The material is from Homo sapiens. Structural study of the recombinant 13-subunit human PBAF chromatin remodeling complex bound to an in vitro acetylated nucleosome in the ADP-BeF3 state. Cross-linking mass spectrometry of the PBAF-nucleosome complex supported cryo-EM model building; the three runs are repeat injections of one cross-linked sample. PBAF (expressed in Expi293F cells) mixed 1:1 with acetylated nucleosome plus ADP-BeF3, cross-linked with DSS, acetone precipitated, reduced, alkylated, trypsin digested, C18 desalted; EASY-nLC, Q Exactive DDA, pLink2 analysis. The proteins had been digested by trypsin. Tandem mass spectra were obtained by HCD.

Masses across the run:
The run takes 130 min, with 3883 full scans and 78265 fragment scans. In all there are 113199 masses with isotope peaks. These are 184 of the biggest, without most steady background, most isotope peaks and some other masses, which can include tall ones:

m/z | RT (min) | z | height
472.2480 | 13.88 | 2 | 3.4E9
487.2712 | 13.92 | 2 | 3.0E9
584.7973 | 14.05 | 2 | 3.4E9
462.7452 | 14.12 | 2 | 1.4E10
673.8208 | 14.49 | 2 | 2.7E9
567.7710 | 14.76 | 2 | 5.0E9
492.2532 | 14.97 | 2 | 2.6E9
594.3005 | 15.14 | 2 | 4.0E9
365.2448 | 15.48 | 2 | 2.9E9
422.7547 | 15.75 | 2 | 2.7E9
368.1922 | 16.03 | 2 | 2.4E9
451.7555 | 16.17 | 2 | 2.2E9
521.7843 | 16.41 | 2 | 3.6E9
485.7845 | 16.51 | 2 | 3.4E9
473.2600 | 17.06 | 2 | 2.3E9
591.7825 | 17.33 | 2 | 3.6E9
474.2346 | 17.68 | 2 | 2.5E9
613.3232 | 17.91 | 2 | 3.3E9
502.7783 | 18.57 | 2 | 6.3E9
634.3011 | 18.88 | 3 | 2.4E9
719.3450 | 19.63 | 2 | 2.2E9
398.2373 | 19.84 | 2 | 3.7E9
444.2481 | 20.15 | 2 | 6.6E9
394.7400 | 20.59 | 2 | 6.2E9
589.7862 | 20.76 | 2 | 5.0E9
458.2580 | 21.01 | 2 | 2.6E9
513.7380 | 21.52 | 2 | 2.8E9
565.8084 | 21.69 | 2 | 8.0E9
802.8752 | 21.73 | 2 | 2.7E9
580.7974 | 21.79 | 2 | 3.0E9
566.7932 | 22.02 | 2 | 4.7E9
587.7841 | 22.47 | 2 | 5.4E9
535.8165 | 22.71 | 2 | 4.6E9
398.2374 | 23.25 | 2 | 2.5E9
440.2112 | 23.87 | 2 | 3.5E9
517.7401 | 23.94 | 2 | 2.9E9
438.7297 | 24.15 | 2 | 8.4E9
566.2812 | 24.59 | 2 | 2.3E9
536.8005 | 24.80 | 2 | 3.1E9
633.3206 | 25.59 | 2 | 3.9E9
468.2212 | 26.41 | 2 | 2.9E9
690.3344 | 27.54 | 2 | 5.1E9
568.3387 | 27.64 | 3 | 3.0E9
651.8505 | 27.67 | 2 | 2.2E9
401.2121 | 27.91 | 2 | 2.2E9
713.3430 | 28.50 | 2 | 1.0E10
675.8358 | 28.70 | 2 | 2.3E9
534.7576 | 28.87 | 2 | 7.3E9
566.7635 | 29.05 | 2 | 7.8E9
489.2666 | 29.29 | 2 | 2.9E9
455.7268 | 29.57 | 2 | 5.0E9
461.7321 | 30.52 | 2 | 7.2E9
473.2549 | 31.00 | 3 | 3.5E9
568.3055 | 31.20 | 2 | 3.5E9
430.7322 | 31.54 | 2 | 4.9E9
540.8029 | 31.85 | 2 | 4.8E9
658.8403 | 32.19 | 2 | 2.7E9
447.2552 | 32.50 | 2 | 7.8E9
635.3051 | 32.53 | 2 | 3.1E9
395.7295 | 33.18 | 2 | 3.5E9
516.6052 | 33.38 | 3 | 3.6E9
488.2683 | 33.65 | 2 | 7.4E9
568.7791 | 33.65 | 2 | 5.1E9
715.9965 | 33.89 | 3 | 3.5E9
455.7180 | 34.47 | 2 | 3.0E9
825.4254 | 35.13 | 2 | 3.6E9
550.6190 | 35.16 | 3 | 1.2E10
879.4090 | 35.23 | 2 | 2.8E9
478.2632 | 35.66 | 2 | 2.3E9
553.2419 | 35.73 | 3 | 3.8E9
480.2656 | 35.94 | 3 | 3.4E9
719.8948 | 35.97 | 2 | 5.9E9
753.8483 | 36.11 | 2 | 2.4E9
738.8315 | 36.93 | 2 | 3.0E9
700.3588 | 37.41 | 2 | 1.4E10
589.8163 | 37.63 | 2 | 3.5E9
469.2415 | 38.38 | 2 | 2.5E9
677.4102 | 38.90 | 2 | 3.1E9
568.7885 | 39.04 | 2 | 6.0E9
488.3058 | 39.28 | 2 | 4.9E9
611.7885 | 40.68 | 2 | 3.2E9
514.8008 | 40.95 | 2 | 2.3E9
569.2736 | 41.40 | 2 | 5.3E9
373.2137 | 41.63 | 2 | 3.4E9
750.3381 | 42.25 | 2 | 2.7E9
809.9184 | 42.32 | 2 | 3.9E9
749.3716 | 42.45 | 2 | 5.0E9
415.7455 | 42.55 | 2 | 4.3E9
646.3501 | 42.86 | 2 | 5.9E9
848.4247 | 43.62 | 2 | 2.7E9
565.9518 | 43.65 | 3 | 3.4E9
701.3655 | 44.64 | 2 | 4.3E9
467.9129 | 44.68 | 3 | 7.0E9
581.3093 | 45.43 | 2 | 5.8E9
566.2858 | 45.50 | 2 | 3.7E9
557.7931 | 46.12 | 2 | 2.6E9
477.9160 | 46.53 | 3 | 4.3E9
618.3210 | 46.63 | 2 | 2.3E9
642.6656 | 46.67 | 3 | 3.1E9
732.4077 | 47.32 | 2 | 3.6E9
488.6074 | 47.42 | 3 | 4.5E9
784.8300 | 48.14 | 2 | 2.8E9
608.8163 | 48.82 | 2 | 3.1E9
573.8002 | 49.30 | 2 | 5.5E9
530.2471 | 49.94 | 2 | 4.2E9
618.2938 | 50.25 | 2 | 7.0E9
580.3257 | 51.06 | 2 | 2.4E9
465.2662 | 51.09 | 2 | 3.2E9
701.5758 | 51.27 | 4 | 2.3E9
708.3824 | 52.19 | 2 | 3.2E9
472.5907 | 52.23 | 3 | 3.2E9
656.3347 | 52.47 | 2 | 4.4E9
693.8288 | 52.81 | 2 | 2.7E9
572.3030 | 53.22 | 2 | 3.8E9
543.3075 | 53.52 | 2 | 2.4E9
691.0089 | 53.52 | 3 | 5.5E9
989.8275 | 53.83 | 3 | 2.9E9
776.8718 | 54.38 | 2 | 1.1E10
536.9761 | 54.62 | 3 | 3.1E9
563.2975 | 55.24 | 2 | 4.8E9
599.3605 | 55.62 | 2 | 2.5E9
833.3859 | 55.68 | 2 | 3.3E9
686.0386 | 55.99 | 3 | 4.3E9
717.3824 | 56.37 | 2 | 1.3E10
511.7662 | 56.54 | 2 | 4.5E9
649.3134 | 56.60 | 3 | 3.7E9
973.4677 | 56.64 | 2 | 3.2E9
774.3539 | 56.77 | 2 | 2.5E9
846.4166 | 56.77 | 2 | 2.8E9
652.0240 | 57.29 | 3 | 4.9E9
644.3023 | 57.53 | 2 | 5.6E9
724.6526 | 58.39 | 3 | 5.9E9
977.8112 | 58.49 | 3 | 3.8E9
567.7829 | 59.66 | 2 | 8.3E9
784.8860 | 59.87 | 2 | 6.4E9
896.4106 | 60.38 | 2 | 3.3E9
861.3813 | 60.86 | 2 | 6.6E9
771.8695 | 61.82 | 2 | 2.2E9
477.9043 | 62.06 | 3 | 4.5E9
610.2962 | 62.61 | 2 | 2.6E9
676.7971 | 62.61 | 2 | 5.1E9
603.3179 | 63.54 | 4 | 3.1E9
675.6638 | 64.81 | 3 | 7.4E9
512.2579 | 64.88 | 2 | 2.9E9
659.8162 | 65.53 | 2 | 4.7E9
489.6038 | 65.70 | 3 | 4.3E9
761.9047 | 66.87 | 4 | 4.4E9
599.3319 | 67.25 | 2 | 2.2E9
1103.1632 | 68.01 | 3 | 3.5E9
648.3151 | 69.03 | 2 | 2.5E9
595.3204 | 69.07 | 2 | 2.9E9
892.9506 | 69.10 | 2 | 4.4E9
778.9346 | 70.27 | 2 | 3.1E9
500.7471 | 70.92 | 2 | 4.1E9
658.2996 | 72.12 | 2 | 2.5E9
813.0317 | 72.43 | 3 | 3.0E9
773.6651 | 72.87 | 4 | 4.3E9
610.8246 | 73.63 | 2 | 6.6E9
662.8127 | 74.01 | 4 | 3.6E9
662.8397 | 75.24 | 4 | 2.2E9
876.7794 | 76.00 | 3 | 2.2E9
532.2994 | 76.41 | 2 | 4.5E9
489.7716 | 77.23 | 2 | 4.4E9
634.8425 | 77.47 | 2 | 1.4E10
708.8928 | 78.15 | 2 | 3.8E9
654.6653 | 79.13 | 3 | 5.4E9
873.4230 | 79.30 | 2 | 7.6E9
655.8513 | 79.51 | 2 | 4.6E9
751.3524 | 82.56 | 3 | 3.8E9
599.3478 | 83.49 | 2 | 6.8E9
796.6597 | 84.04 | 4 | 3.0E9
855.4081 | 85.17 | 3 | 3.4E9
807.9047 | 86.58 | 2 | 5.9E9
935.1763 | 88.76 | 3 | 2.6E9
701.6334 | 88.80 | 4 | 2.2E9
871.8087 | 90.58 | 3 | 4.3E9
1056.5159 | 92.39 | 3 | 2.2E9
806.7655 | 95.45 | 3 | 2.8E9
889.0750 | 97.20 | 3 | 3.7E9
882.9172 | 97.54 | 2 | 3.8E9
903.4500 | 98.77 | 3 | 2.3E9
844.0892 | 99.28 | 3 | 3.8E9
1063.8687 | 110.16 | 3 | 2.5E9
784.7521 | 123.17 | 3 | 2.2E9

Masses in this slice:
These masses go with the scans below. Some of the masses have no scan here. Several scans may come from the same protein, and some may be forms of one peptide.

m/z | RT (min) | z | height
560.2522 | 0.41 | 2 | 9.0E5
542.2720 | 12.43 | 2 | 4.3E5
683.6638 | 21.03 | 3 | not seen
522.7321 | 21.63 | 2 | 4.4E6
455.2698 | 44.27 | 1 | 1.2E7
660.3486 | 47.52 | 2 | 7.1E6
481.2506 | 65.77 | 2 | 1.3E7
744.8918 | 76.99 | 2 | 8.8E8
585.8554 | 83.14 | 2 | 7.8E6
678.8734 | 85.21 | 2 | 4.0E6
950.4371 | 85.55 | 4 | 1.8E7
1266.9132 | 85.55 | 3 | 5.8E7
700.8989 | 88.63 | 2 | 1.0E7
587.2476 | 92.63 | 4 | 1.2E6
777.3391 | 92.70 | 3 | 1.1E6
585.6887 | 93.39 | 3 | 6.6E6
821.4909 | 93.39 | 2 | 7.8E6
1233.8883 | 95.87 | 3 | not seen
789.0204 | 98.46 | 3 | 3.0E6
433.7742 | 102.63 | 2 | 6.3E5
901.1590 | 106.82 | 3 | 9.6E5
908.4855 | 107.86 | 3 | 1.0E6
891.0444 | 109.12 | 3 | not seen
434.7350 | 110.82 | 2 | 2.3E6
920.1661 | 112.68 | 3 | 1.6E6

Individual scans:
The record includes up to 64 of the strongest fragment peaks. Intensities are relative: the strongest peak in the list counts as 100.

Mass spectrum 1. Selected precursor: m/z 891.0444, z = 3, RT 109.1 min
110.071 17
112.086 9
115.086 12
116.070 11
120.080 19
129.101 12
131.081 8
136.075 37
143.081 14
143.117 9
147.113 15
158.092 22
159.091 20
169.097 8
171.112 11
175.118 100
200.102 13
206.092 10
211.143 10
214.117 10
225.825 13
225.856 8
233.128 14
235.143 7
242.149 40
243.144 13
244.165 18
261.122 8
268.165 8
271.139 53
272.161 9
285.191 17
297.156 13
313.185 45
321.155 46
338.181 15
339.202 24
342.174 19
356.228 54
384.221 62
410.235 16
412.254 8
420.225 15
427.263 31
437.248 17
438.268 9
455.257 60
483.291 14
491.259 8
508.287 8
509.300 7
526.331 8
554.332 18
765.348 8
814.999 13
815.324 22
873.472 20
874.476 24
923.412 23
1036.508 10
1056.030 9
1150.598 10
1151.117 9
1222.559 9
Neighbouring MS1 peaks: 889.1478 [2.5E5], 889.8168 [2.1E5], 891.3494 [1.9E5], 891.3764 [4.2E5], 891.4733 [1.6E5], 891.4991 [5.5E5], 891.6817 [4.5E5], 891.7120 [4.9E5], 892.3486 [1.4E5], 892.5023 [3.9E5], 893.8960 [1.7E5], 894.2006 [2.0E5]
Hits:
1. GHWDYLC(cam)EEMQWLSADFAQER [60%]
2. something unlisted [40%]
Interpreted peaks: 175.118 [y1]; 136.075 [imm(Y)]; 923.412 [y8]; 158.092 [y1-NH3]; 159.091 [imm(W)]; 120.080 [imm(F)]; 110.071 [imm(H)]; 1036.508 [y9]; 272.161 [internal-LSA]; 112.086 [imm(R-NH3)]; 765.348 [y6]

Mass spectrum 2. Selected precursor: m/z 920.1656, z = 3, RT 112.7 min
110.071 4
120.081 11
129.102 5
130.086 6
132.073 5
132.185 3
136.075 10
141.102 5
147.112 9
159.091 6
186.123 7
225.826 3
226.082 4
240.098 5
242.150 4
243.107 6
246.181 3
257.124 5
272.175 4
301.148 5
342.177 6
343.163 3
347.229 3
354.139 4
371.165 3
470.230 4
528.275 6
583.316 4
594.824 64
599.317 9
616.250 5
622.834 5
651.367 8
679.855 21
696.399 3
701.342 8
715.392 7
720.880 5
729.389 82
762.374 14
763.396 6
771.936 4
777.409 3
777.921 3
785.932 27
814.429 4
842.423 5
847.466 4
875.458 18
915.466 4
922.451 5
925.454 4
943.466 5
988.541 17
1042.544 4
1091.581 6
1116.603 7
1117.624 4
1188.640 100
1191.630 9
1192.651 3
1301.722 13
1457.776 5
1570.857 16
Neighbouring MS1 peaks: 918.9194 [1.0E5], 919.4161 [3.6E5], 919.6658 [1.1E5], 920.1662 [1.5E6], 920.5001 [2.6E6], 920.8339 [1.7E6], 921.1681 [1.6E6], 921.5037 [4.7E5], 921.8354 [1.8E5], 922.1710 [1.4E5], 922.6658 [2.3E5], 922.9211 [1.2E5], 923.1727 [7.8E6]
Hits:
1. K(cam)DQVAYLIQQNVIPPFC(cam)NLLTVK [70%]
2. (cam)-KDQVAYLIQQNVIPPFC(cam)NLLTVK [15%]
3. KD(cam)QVAYLIQQNVIPPFC(cam)NLLTVK [5%]
Same sequence; the site is what is uncertain.
Interpreted peaks (first sequence): 1188.640 [y10]; 729.389 [b12++]; 594.824 [y10++]; 785.932 [b13++]; 679.855 [b11++]; 875.458 [b7]; 988.541 [b8]; 1570.857 [b13]; 762.374 [b6]; 1301.722 [y11]; 120.081 [imm(F)]; 136.075 [imm(Y)]; 147.112 [y1]; 599.317 [b5]; 651.367 [y11++]; 1116.603 [b9]; 1091.581 [y9]; 130.086 [y1-NH3]; 243.107 [internal-QN]; 342.177 [internal-QNV]; 528.275 [b4]; 129.102 [y1-H2O]; 1457.776 [b12]; 616.250 [internal-PPFC(cam)N]; 720.880 [b12-NH3++]; 257.124 [internal-QQ]; 622.834 [b10++]; 301.148 [b2]; 847.466 [y7]; 242.150 [internal-IQ]; 371.165 [internal-QQN]; 343.163 [internal-DQV]; 246.181 [y2]; 347.229 [y3]; 777.409 [b13-NH3++]

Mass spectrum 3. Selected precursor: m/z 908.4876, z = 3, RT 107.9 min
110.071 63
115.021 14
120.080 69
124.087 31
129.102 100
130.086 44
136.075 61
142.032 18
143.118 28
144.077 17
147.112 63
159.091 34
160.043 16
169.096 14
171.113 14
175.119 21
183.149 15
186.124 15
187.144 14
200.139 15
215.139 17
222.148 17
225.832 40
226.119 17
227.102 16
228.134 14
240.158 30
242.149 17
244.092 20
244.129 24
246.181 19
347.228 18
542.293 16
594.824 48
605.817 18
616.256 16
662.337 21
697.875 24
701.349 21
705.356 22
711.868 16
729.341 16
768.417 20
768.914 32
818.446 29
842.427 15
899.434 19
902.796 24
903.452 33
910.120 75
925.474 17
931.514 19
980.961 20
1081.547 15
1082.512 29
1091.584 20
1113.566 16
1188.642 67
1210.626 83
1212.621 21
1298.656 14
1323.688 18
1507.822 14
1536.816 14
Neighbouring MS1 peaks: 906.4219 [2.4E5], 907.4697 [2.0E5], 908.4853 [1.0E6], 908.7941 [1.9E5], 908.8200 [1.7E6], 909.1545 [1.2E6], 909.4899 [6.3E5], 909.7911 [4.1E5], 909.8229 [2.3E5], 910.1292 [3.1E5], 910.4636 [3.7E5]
Hits: unassigned

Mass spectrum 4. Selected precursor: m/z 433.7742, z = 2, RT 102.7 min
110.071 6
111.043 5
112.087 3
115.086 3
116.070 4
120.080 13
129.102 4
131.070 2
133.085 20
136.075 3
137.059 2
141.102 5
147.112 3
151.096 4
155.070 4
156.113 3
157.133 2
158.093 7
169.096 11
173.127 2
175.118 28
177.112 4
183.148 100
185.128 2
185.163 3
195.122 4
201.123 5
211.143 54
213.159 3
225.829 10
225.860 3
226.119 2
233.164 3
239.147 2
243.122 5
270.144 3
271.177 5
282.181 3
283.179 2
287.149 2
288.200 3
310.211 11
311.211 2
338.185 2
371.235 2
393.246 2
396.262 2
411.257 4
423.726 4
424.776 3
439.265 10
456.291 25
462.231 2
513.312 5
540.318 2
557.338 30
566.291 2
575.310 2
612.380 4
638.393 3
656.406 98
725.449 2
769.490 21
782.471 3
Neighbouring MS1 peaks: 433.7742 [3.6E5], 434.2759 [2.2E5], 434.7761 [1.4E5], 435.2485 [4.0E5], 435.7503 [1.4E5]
Hits:
1. PIVTPALR [99%]
Interpreted peaks: 183.148 [a2]; 656.406 [y6]; 211.143 [b2]; 557.338 [y5]; 175.118 [y1]; 456.291 [y4]; 769.490 [y7]; 169.096 [internal-PA]; 310.211 [b3]; 439.265 [y4-NH3]; 158.093 [y1-NH3]; 271.177 [y2-NH3]; 141.102 [internal-PA-CO]; 201.123 [internal-VT]; 411.257 [b4]; 185.163 [internal-IV-CO]; 112.087 [imm(R-NH3)]; 270.144 [internal-TPA]; 282.181 [internal-PAL]; 638.393 [y6-H2O]; 213.159 [internal-IV]; 288.200 [y2]; 185.128 [internal-AL]; 173.127 [internal-VT-CO]; 393.246 [b4-H2O]; 157.133 [internal-AL-CO]

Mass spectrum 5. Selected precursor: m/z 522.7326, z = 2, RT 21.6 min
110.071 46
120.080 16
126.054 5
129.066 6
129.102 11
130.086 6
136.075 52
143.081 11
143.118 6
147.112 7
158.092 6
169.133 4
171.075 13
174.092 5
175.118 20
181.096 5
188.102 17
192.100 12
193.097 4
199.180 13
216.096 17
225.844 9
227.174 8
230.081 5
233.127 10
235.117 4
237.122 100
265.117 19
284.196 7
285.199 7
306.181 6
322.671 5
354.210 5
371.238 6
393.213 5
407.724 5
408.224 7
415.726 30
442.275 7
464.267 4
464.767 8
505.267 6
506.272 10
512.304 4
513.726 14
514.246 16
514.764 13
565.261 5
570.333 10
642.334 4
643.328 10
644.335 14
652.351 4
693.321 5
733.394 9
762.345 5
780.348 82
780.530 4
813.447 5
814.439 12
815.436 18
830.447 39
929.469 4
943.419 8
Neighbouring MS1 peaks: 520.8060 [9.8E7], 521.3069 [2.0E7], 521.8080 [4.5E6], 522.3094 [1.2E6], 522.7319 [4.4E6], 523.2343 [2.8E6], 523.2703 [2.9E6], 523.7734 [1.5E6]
Hits: none found

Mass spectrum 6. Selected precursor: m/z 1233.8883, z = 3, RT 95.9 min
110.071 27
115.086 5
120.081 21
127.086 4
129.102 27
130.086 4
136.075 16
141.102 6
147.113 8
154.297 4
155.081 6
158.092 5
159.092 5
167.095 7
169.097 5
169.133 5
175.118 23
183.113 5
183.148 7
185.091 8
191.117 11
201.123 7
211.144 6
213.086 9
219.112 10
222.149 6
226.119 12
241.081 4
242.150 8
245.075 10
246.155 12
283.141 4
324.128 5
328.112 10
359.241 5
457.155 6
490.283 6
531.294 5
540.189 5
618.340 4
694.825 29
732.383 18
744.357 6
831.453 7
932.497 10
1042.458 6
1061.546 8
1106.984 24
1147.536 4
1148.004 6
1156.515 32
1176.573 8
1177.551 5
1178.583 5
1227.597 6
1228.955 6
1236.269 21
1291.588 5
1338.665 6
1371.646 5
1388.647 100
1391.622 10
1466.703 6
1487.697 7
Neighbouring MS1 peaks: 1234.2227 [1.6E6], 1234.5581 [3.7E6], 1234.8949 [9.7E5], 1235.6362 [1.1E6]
Hits:
1. AFLQAILEH(cam)EEQDEEEDEVPDDETVNQMIAR [35%]
2. AFLQAILE(cam)HEEQDEEEDEVPDDETVNQMIAR [10%]
3. AFLQAILEHE(cam)EQDEEEDEVPDDETVNQMIAR [10%]
4. AFLQAILEHEE(cam)QDEEEDEVPDDETVNQMIAR [10%]
5. something unlisted [35%]
Same sequence; the site is what is uncertain.
Interpreted peaks (first sequence): 1388.647 [y12]; 1156.515 [b19++]; 694.825 [y12++]; 110.071 [imm(H)]; 1106.984 [b18++]; 175.118 [y1]; 120.081 [imm(F)]; 732.383 [y6]; 246.155 [y2]; 191.117 [a2]; 328.112 [internal-PDD]; 219.112 [b2]; 932.497 [y8]; 245.075 [internal-DE]; 213.086 [internal-PD]; 1176.573 [y10]; 1061.546 [y9]; 242.150 [internal-LQ]; 185.091 [internal-PD-CO]; 831.453 [y7]; 1487.697 [y13]; 201.123 [internal-TV]; 457.155 [internal-PDDE]; 1338.665 [b11]; 1042.458 [b17++]; 490.283 [y4]; 1466.703 [b12]; 744.357 [y13++]; 1148.004 [b19-NH3++]; 359.241 [y3]; 1291.588 [y11]; 1371.646 [y12-NH3]; 158.092 [y1-NH3]; 324.128 [internal-EH(cam)]; 531.294 [b5]; 183.113 [internal-TV-H2O]; 618.340 [y5]

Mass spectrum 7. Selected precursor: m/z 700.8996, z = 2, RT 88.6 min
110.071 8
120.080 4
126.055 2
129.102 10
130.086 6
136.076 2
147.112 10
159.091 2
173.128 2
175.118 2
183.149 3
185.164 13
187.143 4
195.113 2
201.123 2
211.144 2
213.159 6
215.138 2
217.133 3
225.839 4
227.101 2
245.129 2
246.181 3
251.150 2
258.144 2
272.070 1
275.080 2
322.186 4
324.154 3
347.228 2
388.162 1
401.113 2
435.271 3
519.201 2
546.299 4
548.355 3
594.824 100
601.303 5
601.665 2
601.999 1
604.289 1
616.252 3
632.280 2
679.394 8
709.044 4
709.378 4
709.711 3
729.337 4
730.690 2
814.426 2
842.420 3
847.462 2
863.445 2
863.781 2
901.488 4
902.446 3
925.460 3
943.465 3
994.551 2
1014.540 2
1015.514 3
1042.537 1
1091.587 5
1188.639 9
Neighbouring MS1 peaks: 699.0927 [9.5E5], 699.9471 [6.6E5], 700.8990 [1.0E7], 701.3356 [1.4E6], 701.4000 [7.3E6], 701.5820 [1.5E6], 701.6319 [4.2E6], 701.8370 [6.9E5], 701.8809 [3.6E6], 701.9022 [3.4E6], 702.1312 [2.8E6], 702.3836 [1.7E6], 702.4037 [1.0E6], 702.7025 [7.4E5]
Hits:
1. VIPPFC(cam)NLLTVK [99%]
Interpreted peaks: 594.824 [y10++]; 185.164 [a2]; 147.112 [y1]; 129.102 [y1-H2O]; 1188.639 [y10]; 213.159 [b2]; 130.086 [y1-NH3]; 1091.587 [y9]; 546.299 [y9++]; 729.337 [internal-PPFC(cam)NL]; 120.080 [imm(F)]; 187.143 [internal-LT-CO]; 183.149 [internal-IP-CO]; 616.252 [internal-PPFC(cam)N]; 217.133 [internal-PF-CO]; 246.181 [y2]; 211.144 [internal-IP]; 347.228 [y3]; 195.113 [internal-PP]; 275.080 [internal-C(cam)N]; 847.462 [y7]; 173.128 [internal-TV-CO]; 215.138 [internal-LT]; 245.129 [internal-PF]; 519.201 [internal-PFC(cam)N]; 201.123 [internal-TV]; 632.280 [internal-PFC(cam)NL]; 388.162 [internal-C(cam)NL]

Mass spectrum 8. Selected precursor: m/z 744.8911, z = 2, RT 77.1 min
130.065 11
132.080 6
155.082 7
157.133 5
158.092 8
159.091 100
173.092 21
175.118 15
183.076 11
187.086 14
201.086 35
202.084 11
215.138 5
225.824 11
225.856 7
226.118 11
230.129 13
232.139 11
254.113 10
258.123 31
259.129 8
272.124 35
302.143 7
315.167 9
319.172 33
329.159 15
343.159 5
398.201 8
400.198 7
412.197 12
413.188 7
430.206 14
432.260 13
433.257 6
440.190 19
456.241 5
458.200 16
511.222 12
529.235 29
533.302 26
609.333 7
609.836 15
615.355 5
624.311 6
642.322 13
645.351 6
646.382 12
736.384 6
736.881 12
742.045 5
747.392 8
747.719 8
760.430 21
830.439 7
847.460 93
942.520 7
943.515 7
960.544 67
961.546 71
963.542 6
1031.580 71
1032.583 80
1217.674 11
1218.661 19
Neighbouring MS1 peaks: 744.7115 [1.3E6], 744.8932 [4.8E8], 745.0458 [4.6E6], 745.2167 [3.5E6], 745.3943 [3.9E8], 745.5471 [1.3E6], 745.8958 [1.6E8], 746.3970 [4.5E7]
Hits:
1. EAAWAISNLTISGR [99%]
Interpreted peaks: 159.091 [imm(W)]; 847.460 [y8]; 1032.583 [y10 M+1]; 961.546 [y9 M+1]; 1031.580 [y10]; 960.544 [y9]; 201.086 [b2]; 272.124 [b3]; 319.172 [y3]; 258.123 [internal-AW]; 529.235 [b5]; 533.302 [y5]; 760.430 [y7]; 173.092 [a2]; 440.190 [b4-H2O]; 458.200 [b4]; 329.159 [internal-AAW]; 175.118 [y1]; 430.206 [a4]; 230.129 [internal-AW-CO]; 642.322 [b6]; 646.382 [y6]; 232.139 [y2]; 183.076 [b2-H2O]; 202.084 [internal-SN]; 254.113 [b3-H2O]; 315.167 [internal-ISN]; 158.092 [y1-NH3]; 830.439 [y8-NH3]; 609.333 [y11++]; 302.143 [y3-NH3]; 400.198 [internal-AAWA]; 943.515 [y9-NH3]; 624.311 [b6-H2O]; 736.384 [prec-NH3++]; 215.138 [internal-LT]

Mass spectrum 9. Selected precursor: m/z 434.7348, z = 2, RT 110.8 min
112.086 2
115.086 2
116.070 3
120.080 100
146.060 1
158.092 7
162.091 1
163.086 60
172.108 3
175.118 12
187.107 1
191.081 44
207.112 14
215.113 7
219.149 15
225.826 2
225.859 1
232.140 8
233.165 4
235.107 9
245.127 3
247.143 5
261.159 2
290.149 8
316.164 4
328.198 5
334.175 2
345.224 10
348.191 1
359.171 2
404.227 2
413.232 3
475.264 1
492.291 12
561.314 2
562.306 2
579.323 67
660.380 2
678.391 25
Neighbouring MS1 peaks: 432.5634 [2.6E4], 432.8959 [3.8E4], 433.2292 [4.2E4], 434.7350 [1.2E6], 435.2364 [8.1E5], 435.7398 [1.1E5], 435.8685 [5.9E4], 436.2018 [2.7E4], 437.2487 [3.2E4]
Hits:
1. (carb)-FVSFLGR [90%]
Interpreted peaks: 120.080 [imm(F)]; 579.323 [y5]; 163.086 [a1]; 191.081 [b1]; 678.391 [y6]; 207.112 [internal-SF-CO]; 175.118 [y1]; 492.291 [y4]; 345.224 [y3]; 235.107 [internal-SF]; 232.140 [y2]; 290.149 [b2]; 215.113 [y2-NH3]; 158.092 [y1-NH3]; 328.198 [y3-NH3]; 316.164 [internal-VSF-H2O]; 233.165 [internal-FL-CO]; 112.086 [imm(R-NH3)]; 359.171 [b3-H2O]; 561.314 [y5-H2O]; 660.380 [y6-H2O]; 261.159 [internal-FL]; 334.175 [internal-VSF]; 187.107 [internal-VS]; 348.191 [internal-SFL]; 475.264 [y4-NH3]

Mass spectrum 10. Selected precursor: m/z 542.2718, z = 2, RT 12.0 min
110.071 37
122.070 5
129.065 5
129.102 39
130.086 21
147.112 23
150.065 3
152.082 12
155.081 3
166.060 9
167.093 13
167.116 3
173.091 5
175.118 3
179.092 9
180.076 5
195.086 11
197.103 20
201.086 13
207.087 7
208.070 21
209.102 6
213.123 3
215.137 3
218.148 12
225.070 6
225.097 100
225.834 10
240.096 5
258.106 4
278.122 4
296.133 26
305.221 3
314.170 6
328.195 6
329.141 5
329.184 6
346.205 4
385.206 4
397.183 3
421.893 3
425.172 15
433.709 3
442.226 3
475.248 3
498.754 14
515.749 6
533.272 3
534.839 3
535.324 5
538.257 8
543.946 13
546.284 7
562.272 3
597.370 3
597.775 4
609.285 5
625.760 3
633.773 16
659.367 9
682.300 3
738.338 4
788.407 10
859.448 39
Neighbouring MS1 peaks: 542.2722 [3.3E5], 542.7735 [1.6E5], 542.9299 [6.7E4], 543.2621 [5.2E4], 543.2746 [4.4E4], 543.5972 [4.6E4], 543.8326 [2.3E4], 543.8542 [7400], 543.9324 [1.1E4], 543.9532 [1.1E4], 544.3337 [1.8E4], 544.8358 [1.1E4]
Hits:
1. SHAEIAEQAK [99%]
Interpreted peaks: 225.097 [b2]; 859.448 [y8]; 129.102 [y1-H2O]; 110.071 [imm(H)]; 296.133 [b3]; 147.112 [y1]; 130.086 [y1-NH3]; 197.103 [a2]; 425.172 [b4]; 498.754 [y9++]; 201.086 [internal-AE]; 218.148 [y2]; 788.407 [y7]; 659.367 [y6]; 538.257 [b5]; 546.284 [y5]; 207.087 [b2-H2O]; 328.195 [y3-H2O]; 209.102 [internal-HA]; 314.170 [internal-AEI]; 329.184 [y3-NH3]; 240.096 [internal-EQ-H2O]; 329.141 [internal-AEQ]; 173.091 [internal-AE-CO]; 346.205 [y3]; 738.338 [b7]; 385.206 [internal-AEIA]; 258.106 [internal-EQ]; 278.122 [b3-H2O]; 475.248 [y4]; 533.272 [prec-H2O++]; 442.226 [internal-IAEQ]; 397.183 [a4]

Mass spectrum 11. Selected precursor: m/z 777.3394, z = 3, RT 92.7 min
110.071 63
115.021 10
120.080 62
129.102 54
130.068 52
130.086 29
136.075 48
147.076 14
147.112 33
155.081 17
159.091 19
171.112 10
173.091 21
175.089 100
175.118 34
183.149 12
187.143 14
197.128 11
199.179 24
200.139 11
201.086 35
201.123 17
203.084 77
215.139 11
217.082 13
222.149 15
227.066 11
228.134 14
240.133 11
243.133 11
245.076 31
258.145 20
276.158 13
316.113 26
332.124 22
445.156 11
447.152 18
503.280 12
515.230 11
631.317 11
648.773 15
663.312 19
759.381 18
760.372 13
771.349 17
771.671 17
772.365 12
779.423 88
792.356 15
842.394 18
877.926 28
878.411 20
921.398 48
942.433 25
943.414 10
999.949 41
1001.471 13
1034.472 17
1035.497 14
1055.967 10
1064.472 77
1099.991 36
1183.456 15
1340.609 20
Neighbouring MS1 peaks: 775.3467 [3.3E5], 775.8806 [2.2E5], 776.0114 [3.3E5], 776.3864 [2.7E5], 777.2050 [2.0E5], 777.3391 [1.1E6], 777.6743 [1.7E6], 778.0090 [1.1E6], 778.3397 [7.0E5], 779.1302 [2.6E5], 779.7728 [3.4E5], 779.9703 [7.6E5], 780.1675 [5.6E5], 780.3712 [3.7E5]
Hits:
1. MAEDEAETIGNLIEEC(cam)GGLEK, carrying a sodium ion in place of a proton (+21.982 Da) at an undetermined site [90%]
Interpreted peaks: 175.089 [a2]; 203.084 [b2]; 1064.472 [y19++]; 129.102 [y1-H2O]; 130.068 [y2-NH3++]; 921.398 [y8]; 999.949 [y18++]; 1099.991 [y20++]; 201.086 [internal-AE]; 147.112 [y1]; 245.076 [internal-ED]; 130.086 [y1-NH3]; 877.926 [y16++]; 316.113 [internal-AED]; 942.433 [y17++]; 332.124 [b3]; 173.091 [internal-AE-CO]; 258.145 [y2-H2O]; 663.312 [y6]; 842.394 [y15++]; 447.152 [b4]; 771.349 [prec-H2O+++]; 1034.472 [y9]; 771.671 [prec-NH3+++]; 792.356 [y7]; 1183.456 [b11]; 228.134 [internal-NL]; 187.143 [internal-TI-CO]; 276.158 [y2]; 217.082 [internal-ED-CO]; 503.280 [y5]; 215.139 [internal-TI]; 631.317 [y11++]; 445.156 [internal-AEDE]; 200.139 [internal-NL-CO]; 227.066 [internal-ED-H2O]; 197.128 [internal-TI-H2O]; 243.133 [internal-IE]; 1055.967 [y19-NH3++]; 171.112 [internal-IG]

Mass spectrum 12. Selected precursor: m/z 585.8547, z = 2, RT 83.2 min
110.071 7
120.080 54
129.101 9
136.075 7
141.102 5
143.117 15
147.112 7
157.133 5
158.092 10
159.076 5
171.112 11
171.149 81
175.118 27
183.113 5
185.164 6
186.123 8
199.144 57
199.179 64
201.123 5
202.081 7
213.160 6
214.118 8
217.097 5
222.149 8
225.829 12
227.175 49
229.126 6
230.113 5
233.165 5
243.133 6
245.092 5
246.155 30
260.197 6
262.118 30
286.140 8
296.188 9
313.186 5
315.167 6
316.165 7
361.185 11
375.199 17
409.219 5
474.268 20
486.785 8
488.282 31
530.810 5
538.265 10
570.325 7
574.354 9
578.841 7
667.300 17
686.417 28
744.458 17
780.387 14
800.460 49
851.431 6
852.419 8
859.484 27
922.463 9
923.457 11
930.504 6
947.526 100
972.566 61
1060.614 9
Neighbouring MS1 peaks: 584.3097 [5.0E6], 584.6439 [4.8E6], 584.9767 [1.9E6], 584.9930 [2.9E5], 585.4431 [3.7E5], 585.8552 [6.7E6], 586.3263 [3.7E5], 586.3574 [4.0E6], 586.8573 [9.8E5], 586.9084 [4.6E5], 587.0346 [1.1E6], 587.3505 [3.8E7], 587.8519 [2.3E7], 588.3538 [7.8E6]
Hits:
1. VVLDGLSNILK [99%]
Interpreted peaks: 171.149 [a2]; 972.566 [y9]; 199.144 [b2]; 859.484 [y8]; 744.458 [y7]; 129.101 [y1-H2O]; 574.354 [y5]; 486.785 [y9++]; 286.140 [internal-LDG]; 147.112 [y1]; 315.167 [internal-LSN]; 260.197 [y2]

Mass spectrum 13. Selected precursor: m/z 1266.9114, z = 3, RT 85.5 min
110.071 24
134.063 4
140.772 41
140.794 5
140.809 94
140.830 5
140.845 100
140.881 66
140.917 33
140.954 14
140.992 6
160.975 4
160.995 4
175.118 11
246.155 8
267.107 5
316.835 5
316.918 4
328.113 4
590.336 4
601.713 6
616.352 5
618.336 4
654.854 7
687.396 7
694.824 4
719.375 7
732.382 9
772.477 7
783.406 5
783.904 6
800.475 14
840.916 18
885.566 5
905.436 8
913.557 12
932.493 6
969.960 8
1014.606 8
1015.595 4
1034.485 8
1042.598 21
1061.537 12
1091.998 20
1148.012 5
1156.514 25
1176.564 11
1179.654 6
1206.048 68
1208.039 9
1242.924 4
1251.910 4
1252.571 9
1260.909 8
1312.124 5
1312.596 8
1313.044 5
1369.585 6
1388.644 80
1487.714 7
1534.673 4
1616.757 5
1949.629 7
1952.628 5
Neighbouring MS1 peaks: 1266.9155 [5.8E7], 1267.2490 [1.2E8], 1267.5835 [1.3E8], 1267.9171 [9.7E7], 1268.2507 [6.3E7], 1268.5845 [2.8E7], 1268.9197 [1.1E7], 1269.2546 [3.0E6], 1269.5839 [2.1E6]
Hits:
1. RAFLQAILEHEEQDEEEDEVPDDETVNQMIAR [99%]
Interpreted peaks: 1388.644 [y12]; 1206.048 [b20++]; 1156.514 [b19++]; 110.071 [imm(H)]; 1042.598 [b9]; 1091.998 [b18++]; 840.916 [b14++]; 800.475 [b7]; 913.557 [b8]; 1061.537 [y9]; 1176.564 [y10]; 175.118 [y1]; 732.382 [y6]; 969.960 [b16++]; 905.436 [b15++]; 1260.909 [prec-H2O+++]; 246.155 [y2]; 1014.606 [a9]; 1034.485 [b17++]; 772.477 [a7]; 1487.714 [y13]; 719.375 [b12++]; 687.396 [b6]; 654.854 [b11++]; 1179.654 [b10]; 932.493 [y8]; 783.904 [b13++ M+1]; 885.566 [a8]; 1616.757 [y14]; 616.352 [b5]; 267.107 [internal-EH]; 783.406 [b13++]; 694.824 [y12++]; 618.336 [y5]; 328.113 [internal-PDD]; 590.336 [b10++]

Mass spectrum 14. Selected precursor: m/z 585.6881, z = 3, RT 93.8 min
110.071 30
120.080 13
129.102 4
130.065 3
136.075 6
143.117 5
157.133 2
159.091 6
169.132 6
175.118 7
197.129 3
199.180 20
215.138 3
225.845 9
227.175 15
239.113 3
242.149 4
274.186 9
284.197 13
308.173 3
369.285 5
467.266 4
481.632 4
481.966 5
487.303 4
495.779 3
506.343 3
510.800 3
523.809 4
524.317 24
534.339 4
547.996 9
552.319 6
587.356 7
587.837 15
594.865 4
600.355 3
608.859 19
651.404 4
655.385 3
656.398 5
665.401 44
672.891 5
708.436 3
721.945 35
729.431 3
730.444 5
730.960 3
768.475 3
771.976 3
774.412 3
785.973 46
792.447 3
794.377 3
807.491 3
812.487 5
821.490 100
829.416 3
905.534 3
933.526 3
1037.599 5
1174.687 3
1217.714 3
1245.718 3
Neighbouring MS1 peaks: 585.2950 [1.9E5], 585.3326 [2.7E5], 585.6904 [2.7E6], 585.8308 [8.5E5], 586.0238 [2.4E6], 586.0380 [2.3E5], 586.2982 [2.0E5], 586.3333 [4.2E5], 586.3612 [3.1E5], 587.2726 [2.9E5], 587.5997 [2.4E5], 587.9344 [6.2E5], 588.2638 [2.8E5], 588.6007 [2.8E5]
Hits: not identified

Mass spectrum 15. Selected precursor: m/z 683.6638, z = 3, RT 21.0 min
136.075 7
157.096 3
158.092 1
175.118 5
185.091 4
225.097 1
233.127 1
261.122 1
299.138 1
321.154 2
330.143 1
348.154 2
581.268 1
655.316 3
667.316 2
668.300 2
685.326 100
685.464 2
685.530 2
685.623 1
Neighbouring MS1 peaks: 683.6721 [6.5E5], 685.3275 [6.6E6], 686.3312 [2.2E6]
Hits:
1. SHAEIAEQAKHEAEIETR [60%]
2. something unlisted [40%]
Interpreted peaks: 175.118 [y1]; 158.092 [y1-NH3]; 225.097 [b2]

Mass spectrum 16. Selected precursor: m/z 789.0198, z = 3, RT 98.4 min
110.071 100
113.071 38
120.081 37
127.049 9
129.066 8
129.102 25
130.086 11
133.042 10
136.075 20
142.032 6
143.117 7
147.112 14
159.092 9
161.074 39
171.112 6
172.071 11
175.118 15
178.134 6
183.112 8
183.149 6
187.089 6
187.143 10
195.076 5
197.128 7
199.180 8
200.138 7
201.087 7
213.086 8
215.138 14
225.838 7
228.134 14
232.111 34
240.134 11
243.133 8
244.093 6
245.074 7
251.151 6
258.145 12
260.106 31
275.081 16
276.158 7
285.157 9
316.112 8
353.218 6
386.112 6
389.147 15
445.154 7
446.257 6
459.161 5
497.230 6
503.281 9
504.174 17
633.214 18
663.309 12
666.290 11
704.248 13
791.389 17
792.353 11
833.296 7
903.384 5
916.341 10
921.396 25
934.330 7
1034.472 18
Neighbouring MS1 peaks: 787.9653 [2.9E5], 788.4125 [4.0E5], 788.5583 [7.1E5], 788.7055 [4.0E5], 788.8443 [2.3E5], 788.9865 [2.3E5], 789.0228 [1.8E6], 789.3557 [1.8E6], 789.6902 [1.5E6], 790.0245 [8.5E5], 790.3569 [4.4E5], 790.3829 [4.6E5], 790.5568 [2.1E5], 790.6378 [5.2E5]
Against scan 11, the neutral mass is about 35.04 Da heavier. The peaks in common include scan 11's y1, y5, y6, y7, y8 and y9.
Hits:
1. (cam)-MAEDEAETIGNLIEEC(cam)GGLEK [70%]
2. something unlisted [30%]
Interpreted peaks: 161.074 [a1]; 232.111 [a2]; 260.106 [b2]; 921.396 [y8]; 129.102 [y1-H2O]; 1034.472 [y9]; 633.214 [b5]; 504.174 [b4]; 275.081 [internal-C(cam)GG]; 389.147 [b3]; 147.112 [y1]; 228.134 [internal-GGL]; 704.248 [b6]; 258.145 [y2-H2O]; 663.309 [y6]; 130.086 [y1-NH3]; 792.353 [y7]; 133.042 [imm(C(cam))]; 916.341 [b8-H2O]; 503.281 [y5]; 285.157 [internal-IGN]; 316.112 [internal-AED]; 833.296 [b7]; 445.154 [internal-AEDE]; 446.257 [y4]; 903.384 [y8-H2O]

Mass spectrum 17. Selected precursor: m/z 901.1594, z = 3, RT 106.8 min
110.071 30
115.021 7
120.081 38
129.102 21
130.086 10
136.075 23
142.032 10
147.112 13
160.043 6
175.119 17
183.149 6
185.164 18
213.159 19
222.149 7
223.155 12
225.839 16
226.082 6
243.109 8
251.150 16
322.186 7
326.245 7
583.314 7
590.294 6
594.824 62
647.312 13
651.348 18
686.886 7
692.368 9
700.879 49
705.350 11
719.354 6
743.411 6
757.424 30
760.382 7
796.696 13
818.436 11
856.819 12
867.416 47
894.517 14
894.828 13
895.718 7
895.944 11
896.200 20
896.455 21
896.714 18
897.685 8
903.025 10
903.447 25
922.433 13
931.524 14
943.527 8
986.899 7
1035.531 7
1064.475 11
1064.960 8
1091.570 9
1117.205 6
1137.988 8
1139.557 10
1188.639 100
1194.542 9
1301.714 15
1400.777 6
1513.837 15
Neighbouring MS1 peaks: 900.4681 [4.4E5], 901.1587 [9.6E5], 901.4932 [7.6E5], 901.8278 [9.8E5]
Compared with scan 7, this peptide measures about 1300.67 Da heavier. Recurring here: that scan's y1, y9, y10 and y10++. Moved by the same mass: that scan's b2 to 1513.837 (b13 here).
Hits:
1. KDQVAYLIQQNVIPPFC(cam)NLLTVK [90%]
Interpreted peaks: 1188.639 [y10]; 594.824 [y10++]; 700.879 [b12++]; 120.081 [imm(F)]; 757.424 [b13++]; 136.075 [imm(Y)]; 129.102 [y1-H2O]; 213.159 [internal-VI]; 651.348 [b11++]; 185.164 [internal-VI-CO]; 1513.837 [b13]; 1301.714 [y11]; 931.524 [b8]; 147.112 [y1]; 818.436 [b7]; 705.350 [b6]; 130.086 [y1-NH3]; 692.368 [b12-NH3++]; 1091.570 [y9]; 243.109 [internal-QN]; 222.149 [y4-NH3++]

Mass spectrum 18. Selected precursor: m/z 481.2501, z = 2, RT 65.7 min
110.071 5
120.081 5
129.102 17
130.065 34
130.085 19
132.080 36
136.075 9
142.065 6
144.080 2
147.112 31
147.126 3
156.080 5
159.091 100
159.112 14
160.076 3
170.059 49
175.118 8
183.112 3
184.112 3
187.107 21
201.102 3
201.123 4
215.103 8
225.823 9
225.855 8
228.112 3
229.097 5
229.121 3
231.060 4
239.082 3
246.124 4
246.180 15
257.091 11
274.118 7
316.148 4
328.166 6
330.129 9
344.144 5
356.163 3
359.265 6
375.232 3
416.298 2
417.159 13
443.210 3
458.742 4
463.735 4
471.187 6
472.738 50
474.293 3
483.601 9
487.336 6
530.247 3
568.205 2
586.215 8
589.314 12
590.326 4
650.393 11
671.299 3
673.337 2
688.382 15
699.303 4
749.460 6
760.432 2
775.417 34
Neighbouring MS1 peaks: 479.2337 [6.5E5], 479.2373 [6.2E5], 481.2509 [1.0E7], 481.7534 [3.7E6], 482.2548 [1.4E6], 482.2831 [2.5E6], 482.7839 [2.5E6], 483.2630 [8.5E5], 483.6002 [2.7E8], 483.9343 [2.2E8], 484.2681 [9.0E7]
Hits:
1. WSVDDIVK [99%]
Interpreted peaks: 159.091 [imm(W)]; 472.738 [prec-NH3++]; 775.417 [y7]; 147.112 [y1]; 187.107 [internal-SV]; 130.085 [y1-NH3]; 129.102 [y1-H2O]; 688.382 [y6]; 246.180 [y2]; 159.112 [internal-SV-CO]; 417.159 [internal-SVDD]; 589.314 [y5]; 330.129 [internal-VDD]; 215.103 [internal-VD]; 274.118 [b2]; 359.265 [y3]; 344.144 [internal-DDI]; 231.060 [internal-DD]; 246.124 [a2]; 443.210 [internal-VDDI]; 474.293 [y4]

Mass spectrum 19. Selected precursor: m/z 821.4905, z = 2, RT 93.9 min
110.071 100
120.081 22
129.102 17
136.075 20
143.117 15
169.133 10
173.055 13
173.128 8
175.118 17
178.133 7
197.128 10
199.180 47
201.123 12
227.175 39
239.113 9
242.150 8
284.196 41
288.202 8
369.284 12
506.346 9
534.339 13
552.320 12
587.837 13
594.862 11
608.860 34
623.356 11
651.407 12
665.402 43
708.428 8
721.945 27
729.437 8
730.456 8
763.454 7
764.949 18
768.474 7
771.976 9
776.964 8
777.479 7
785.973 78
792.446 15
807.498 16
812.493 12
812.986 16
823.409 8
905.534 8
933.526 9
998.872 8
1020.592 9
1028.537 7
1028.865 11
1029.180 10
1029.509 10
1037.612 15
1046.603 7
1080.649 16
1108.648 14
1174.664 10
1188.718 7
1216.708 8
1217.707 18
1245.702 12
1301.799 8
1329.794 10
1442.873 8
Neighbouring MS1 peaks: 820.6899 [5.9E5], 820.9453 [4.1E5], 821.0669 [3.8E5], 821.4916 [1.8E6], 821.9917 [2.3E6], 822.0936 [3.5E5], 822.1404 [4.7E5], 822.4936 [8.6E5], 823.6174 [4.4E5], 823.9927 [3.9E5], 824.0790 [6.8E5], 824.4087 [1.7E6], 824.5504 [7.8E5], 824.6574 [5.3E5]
Hits: none found

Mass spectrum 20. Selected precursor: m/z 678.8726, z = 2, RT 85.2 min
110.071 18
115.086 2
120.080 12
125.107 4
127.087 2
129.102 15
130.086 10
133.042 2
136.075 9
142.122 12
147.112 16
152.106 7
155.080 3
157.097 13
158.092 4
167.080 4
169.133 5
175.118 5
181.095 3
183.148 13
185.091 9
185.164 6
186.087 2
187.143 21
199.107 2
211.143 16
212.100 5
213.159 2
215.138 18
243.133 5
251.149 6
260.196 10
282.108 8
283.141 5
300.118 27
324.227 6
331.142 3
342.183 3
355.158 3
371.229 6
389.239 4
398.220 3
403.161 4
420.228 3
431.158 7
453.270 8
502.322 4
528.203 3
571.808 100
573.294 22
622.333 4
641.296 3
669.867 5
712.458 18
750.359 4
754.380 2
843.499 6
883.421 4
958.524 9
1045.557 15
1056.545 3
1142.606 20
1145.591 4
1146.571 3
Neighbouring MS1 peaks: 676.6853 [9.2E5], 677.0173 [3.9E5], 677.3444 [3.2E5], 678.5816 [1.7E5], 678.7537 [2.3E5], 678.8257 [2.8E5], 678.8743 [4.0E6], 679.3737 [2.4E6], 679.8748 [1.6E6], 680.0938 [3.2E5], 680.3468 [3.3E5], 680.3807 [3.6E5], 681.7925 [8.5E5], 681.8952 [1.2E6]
Hits:
1. LTPSDMPLLELK [99%]
Interpreted peaks: 571.808 [y10++]; 300.118 [internal-PSD]; 187.143 [a2]; 1142.606 [y10]; 712.458 [y6]; 215.138 [b2]; 211.143 [internal-PL]; 147.112 [y1]; 1045.557 [y9]; 129.102 [y1-H2O]; 183.148 [internal-PL-CO]; 157.097 [internal-PS-CO]; 260.196 [y2]; 130.086 [y1-NH3]; 185.091 [internal-PS]; 958.524 [y8]; 453.270 [internal-PLLE]; 282.108 [internal-PSD-H2O]; 431.158 [internal-PSDM]; 843.499 [y7]; 324.227 [internal-PLL]; 371.229 [y3-H2O]; 669.867 [prec-H2O++]; 243.133 [internal-LE]; 502.322 [y4]; 389.239 [y3]; 167.080 [internal-PS-H2O]; 622.333 [y11++]; 181.095 [internal-TP-H2O]; 342.183 [internal-MPL]; 641.296 [internal-PSDMPL]; 199.107 [internal-TP]

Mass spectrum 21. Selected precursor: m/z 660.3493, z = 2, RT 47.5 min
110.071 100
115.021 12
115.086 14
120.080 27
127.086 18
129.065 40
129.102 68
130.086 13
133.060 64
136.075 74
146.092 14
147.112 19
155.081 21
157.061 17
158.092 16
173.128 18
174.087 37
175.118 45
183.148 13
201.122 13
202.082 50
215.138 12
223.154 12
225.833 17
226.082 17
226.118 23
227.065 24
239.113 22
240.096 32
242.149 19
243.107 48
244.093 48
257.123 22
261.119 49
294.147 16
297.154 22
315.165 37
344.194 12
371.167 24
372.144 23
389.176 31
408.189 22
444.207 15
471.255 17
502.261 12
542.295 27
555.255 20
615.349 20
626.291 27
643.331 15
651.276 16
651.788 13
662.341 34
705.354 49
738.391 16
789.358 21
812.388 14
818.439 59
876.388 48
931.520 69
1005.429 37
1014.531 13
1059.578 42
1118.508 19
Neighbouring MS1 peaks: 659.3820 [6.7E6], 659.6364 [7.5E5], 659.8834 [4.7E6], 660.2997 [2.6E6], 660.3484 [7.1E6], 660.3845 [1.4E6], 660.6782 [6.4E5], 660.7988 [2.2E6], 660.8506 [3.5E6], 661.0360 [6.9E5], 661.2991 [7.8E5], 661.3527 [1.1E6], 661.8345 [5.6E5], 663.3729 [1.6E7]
Against scan 17, this peptide measures about 1381.77 Da lighter. Shared peaks include that scan's b6, b7 and b8.
Hits:
1. KDQVAYLIQQN [99%]
Interpreted peaks: 136.075 [imm(Y)]; 931.520 [b8]; 133.060 [y1]; 818.439 [b7]; 261.119 [y2]; 705.354 [b6]; 244.093 [y2-NH3]; 243.107 [y2-H2O]; 1059.578 [b9]; 389.176 [y3]; 542.295 [b5]; 371.167 [y3-H2O]; 226.118 [b2-H2O]; 615.349 [y5]; 471.255 [b4]; 344.194 [a3]; 502.261 [y4]

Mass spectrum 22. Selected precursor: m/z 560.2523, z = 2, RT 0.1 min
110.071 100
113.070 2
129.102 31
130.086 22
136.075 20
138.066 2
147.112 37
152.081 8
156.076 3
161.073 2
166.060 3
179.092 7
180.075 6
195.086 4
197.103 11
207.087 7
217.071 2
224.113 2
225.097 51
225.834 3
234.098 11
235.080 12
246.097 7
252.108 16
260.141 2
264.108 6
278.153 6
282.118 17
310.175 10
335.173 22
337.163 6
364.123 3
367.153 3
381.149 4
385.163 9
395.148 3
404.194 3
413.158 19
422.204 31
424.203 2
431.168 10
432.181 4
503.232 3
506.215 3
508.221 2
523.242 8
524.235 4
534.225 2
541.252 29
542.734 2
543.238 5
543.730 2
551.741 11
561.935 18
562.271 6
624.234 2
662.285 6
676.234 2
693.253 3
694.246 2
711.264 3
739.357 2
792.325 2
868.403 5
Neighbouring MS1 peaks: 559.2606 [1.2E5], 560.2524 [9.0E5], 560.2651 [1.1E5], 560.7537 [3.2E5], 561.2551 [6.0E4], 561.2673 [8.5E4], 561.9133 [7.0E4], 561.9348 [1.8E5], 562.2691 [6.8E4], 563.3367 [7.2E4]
Hits:
1. NHENESVYK [99%]
Interpreted peaks: 110.071 [imm(H)]; 147.112 [y1]; 129.102 [y1-H2O]; 130.086 [y1-NH3]; 136.075 [imm(Y)]; 252.108 [b2]; 235.080 [b2-NH3]; 234.098 [b2-H2O]; 551.741 [prec-NH3++]; 310.175 [y2]; 868.403 [y7]; 381.149 [b3]; 503.232 [y8++]; 693.253 [b6-H2O]; 711.264 [b6]; 364.123 [b3-NH3]; 224.113 [a2]; 624.234 [b5]; 694.246 [b6-NH3]; 792.325 [b7-H2O]; 739.357 [y6]

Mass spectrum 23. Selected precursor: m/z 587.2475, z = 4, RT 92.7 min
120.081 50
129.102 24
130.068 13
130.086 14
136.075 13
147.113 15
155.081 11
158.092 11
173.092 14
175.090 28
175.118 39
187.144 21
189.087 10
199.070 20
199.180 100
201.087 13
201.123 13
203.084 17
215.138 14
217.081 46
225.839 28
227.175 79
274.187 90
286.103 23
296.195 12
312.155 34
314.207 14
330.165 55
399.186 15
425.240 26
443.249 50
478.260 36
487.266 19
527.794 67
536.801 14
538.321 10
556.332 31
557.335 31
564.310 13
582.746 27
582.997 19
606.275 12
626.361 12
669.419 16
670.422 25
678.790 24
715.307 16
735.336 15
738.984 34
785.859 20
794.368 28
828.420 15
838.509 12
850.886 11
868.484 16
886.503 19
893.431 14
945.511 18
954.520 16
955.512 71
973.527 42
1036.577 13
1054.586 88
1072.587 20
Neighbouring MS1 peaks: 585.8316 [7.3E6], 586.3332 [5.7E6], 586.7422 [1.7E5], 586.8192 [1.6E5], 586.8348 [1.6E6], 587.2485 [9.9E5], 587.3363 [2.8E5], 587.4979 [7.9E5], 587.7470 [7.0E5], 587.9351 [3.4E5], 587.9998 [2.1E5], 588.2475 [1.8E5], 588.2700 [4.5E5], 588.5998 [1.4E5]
Hits:
1. MAEDEAETIGNLIEEC(cam)GGLEK and a calcium ion in place of two protons (+37.947 Da), position not fixed by the fragments [40%]
2. something unlisted [60%]
Interpreted peaks: 175.090 [a2]; 582.746 [prec-H2O++++]; 129.102 [y1-H2O]; 678.790 [y12++]; 785.859 [y14++]; 582.997 [prec-NH3++++]; 203.084 [b2]; 147.113 [y1]; 735.336 [y13++]; 130.086 [y1-NH3]; 130.068 [y2-NH3++]

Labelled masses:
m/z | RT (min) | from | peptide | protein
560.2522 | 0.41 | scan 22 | NHENESVYK | KPNA2
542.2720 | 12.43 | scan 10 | SHAEIAEQAK | SRCAP
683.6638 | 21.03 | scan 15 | SHAEIAEQAKHEAEIETR (uncertain) | SRCAP, if the peptide is right
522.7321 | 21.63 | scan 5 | not assigned | -
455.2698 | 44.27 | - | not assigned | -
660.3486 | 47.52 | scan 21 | KDQVAYLIQQN | KPNA4
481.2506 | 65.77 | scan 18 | WSVDDIVK | KPNA2
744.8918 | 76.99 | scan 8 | EAAWAISNLTISGR | KPNA4 (or a close relative)
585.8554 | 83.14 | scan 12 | VVLDGLSNILK | KPNA4
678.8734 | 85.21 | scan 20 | LTPSDMPLLELK | ASCC2
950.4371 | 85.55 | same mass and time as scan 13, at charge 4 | RAFLQAILEHEEQDEEEDEVPDDETVNQMIAR | SMARCA4
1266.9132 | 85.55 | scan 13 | RAFLQAILEHEEQDEEEDEVPDDETVNQMIAR | SMARCA4
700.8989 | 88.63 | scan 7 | VIPPFC(cam)NLLTVK | KPNA4
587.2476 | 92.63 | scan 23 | MAEDEAETIGNLIEEC(cam)GGLEK, carrying a calcium ion in place of two protons (+37.947 Da) at an undetermined site (only a guess) | KPNA4, if the peptide is right
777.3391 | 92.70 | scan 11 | MAEDEAETIGNLIEEC(cam)GGLEK with a sodium ion in place of a proton (+21.982 Da) (unlocalised) | KPNA4
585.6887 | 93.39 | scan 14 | not assigned | -
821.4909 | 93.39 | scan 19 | not assigned | -
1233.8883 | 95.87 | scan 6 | AFLQAILEH(cam)EEQDEEEDEVPDDETVNQMIAR (only a guess) | SMARCA4, if the peptide is right
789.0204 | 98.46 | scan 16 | (cam)-MAEDEAETIGNLIEEC(cam)GGLEK (uncertain) | KPNA4, if the peptide is right
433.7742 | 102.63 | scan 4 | PIVTPALR | KPNA2
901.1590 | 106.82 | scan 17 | KDQVAYLIQQNVIPPFC(cam)NLLTVK | KPNA4
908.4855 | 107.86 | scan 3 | not assigned | -
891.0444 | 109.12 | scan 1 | GHWDYLC(cam)EEMQWLSADFAQER (uncertain) | SRCAP, if the peptide is right
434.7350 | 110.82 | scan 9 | (carb)-FVSFLGR | KPNA2
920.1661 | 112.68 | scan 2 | K(cam)DQVAYLIQQNVIPPFC(cam)NLLTVK (site uncertain) | KPNA4

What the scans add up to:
- Scans 2, 7, 8, 11, 12, 17 and 21: 6 peptides of Importin subunit alpha-3 (KPNA4, O00629). These scans cover residues 387-423 and 430-461 of its 521 residues. 1 of the peptides could also come from a close relative. Scans 16 and 23 may belong here too.
- Scans 4, 9, 18 and 22: 4 peptides of Importin subunit alpha-1 (KPNA2, P52292). These scans cover residues 76-83, 124-130, 308-315 and 478-486 of its 529 residues.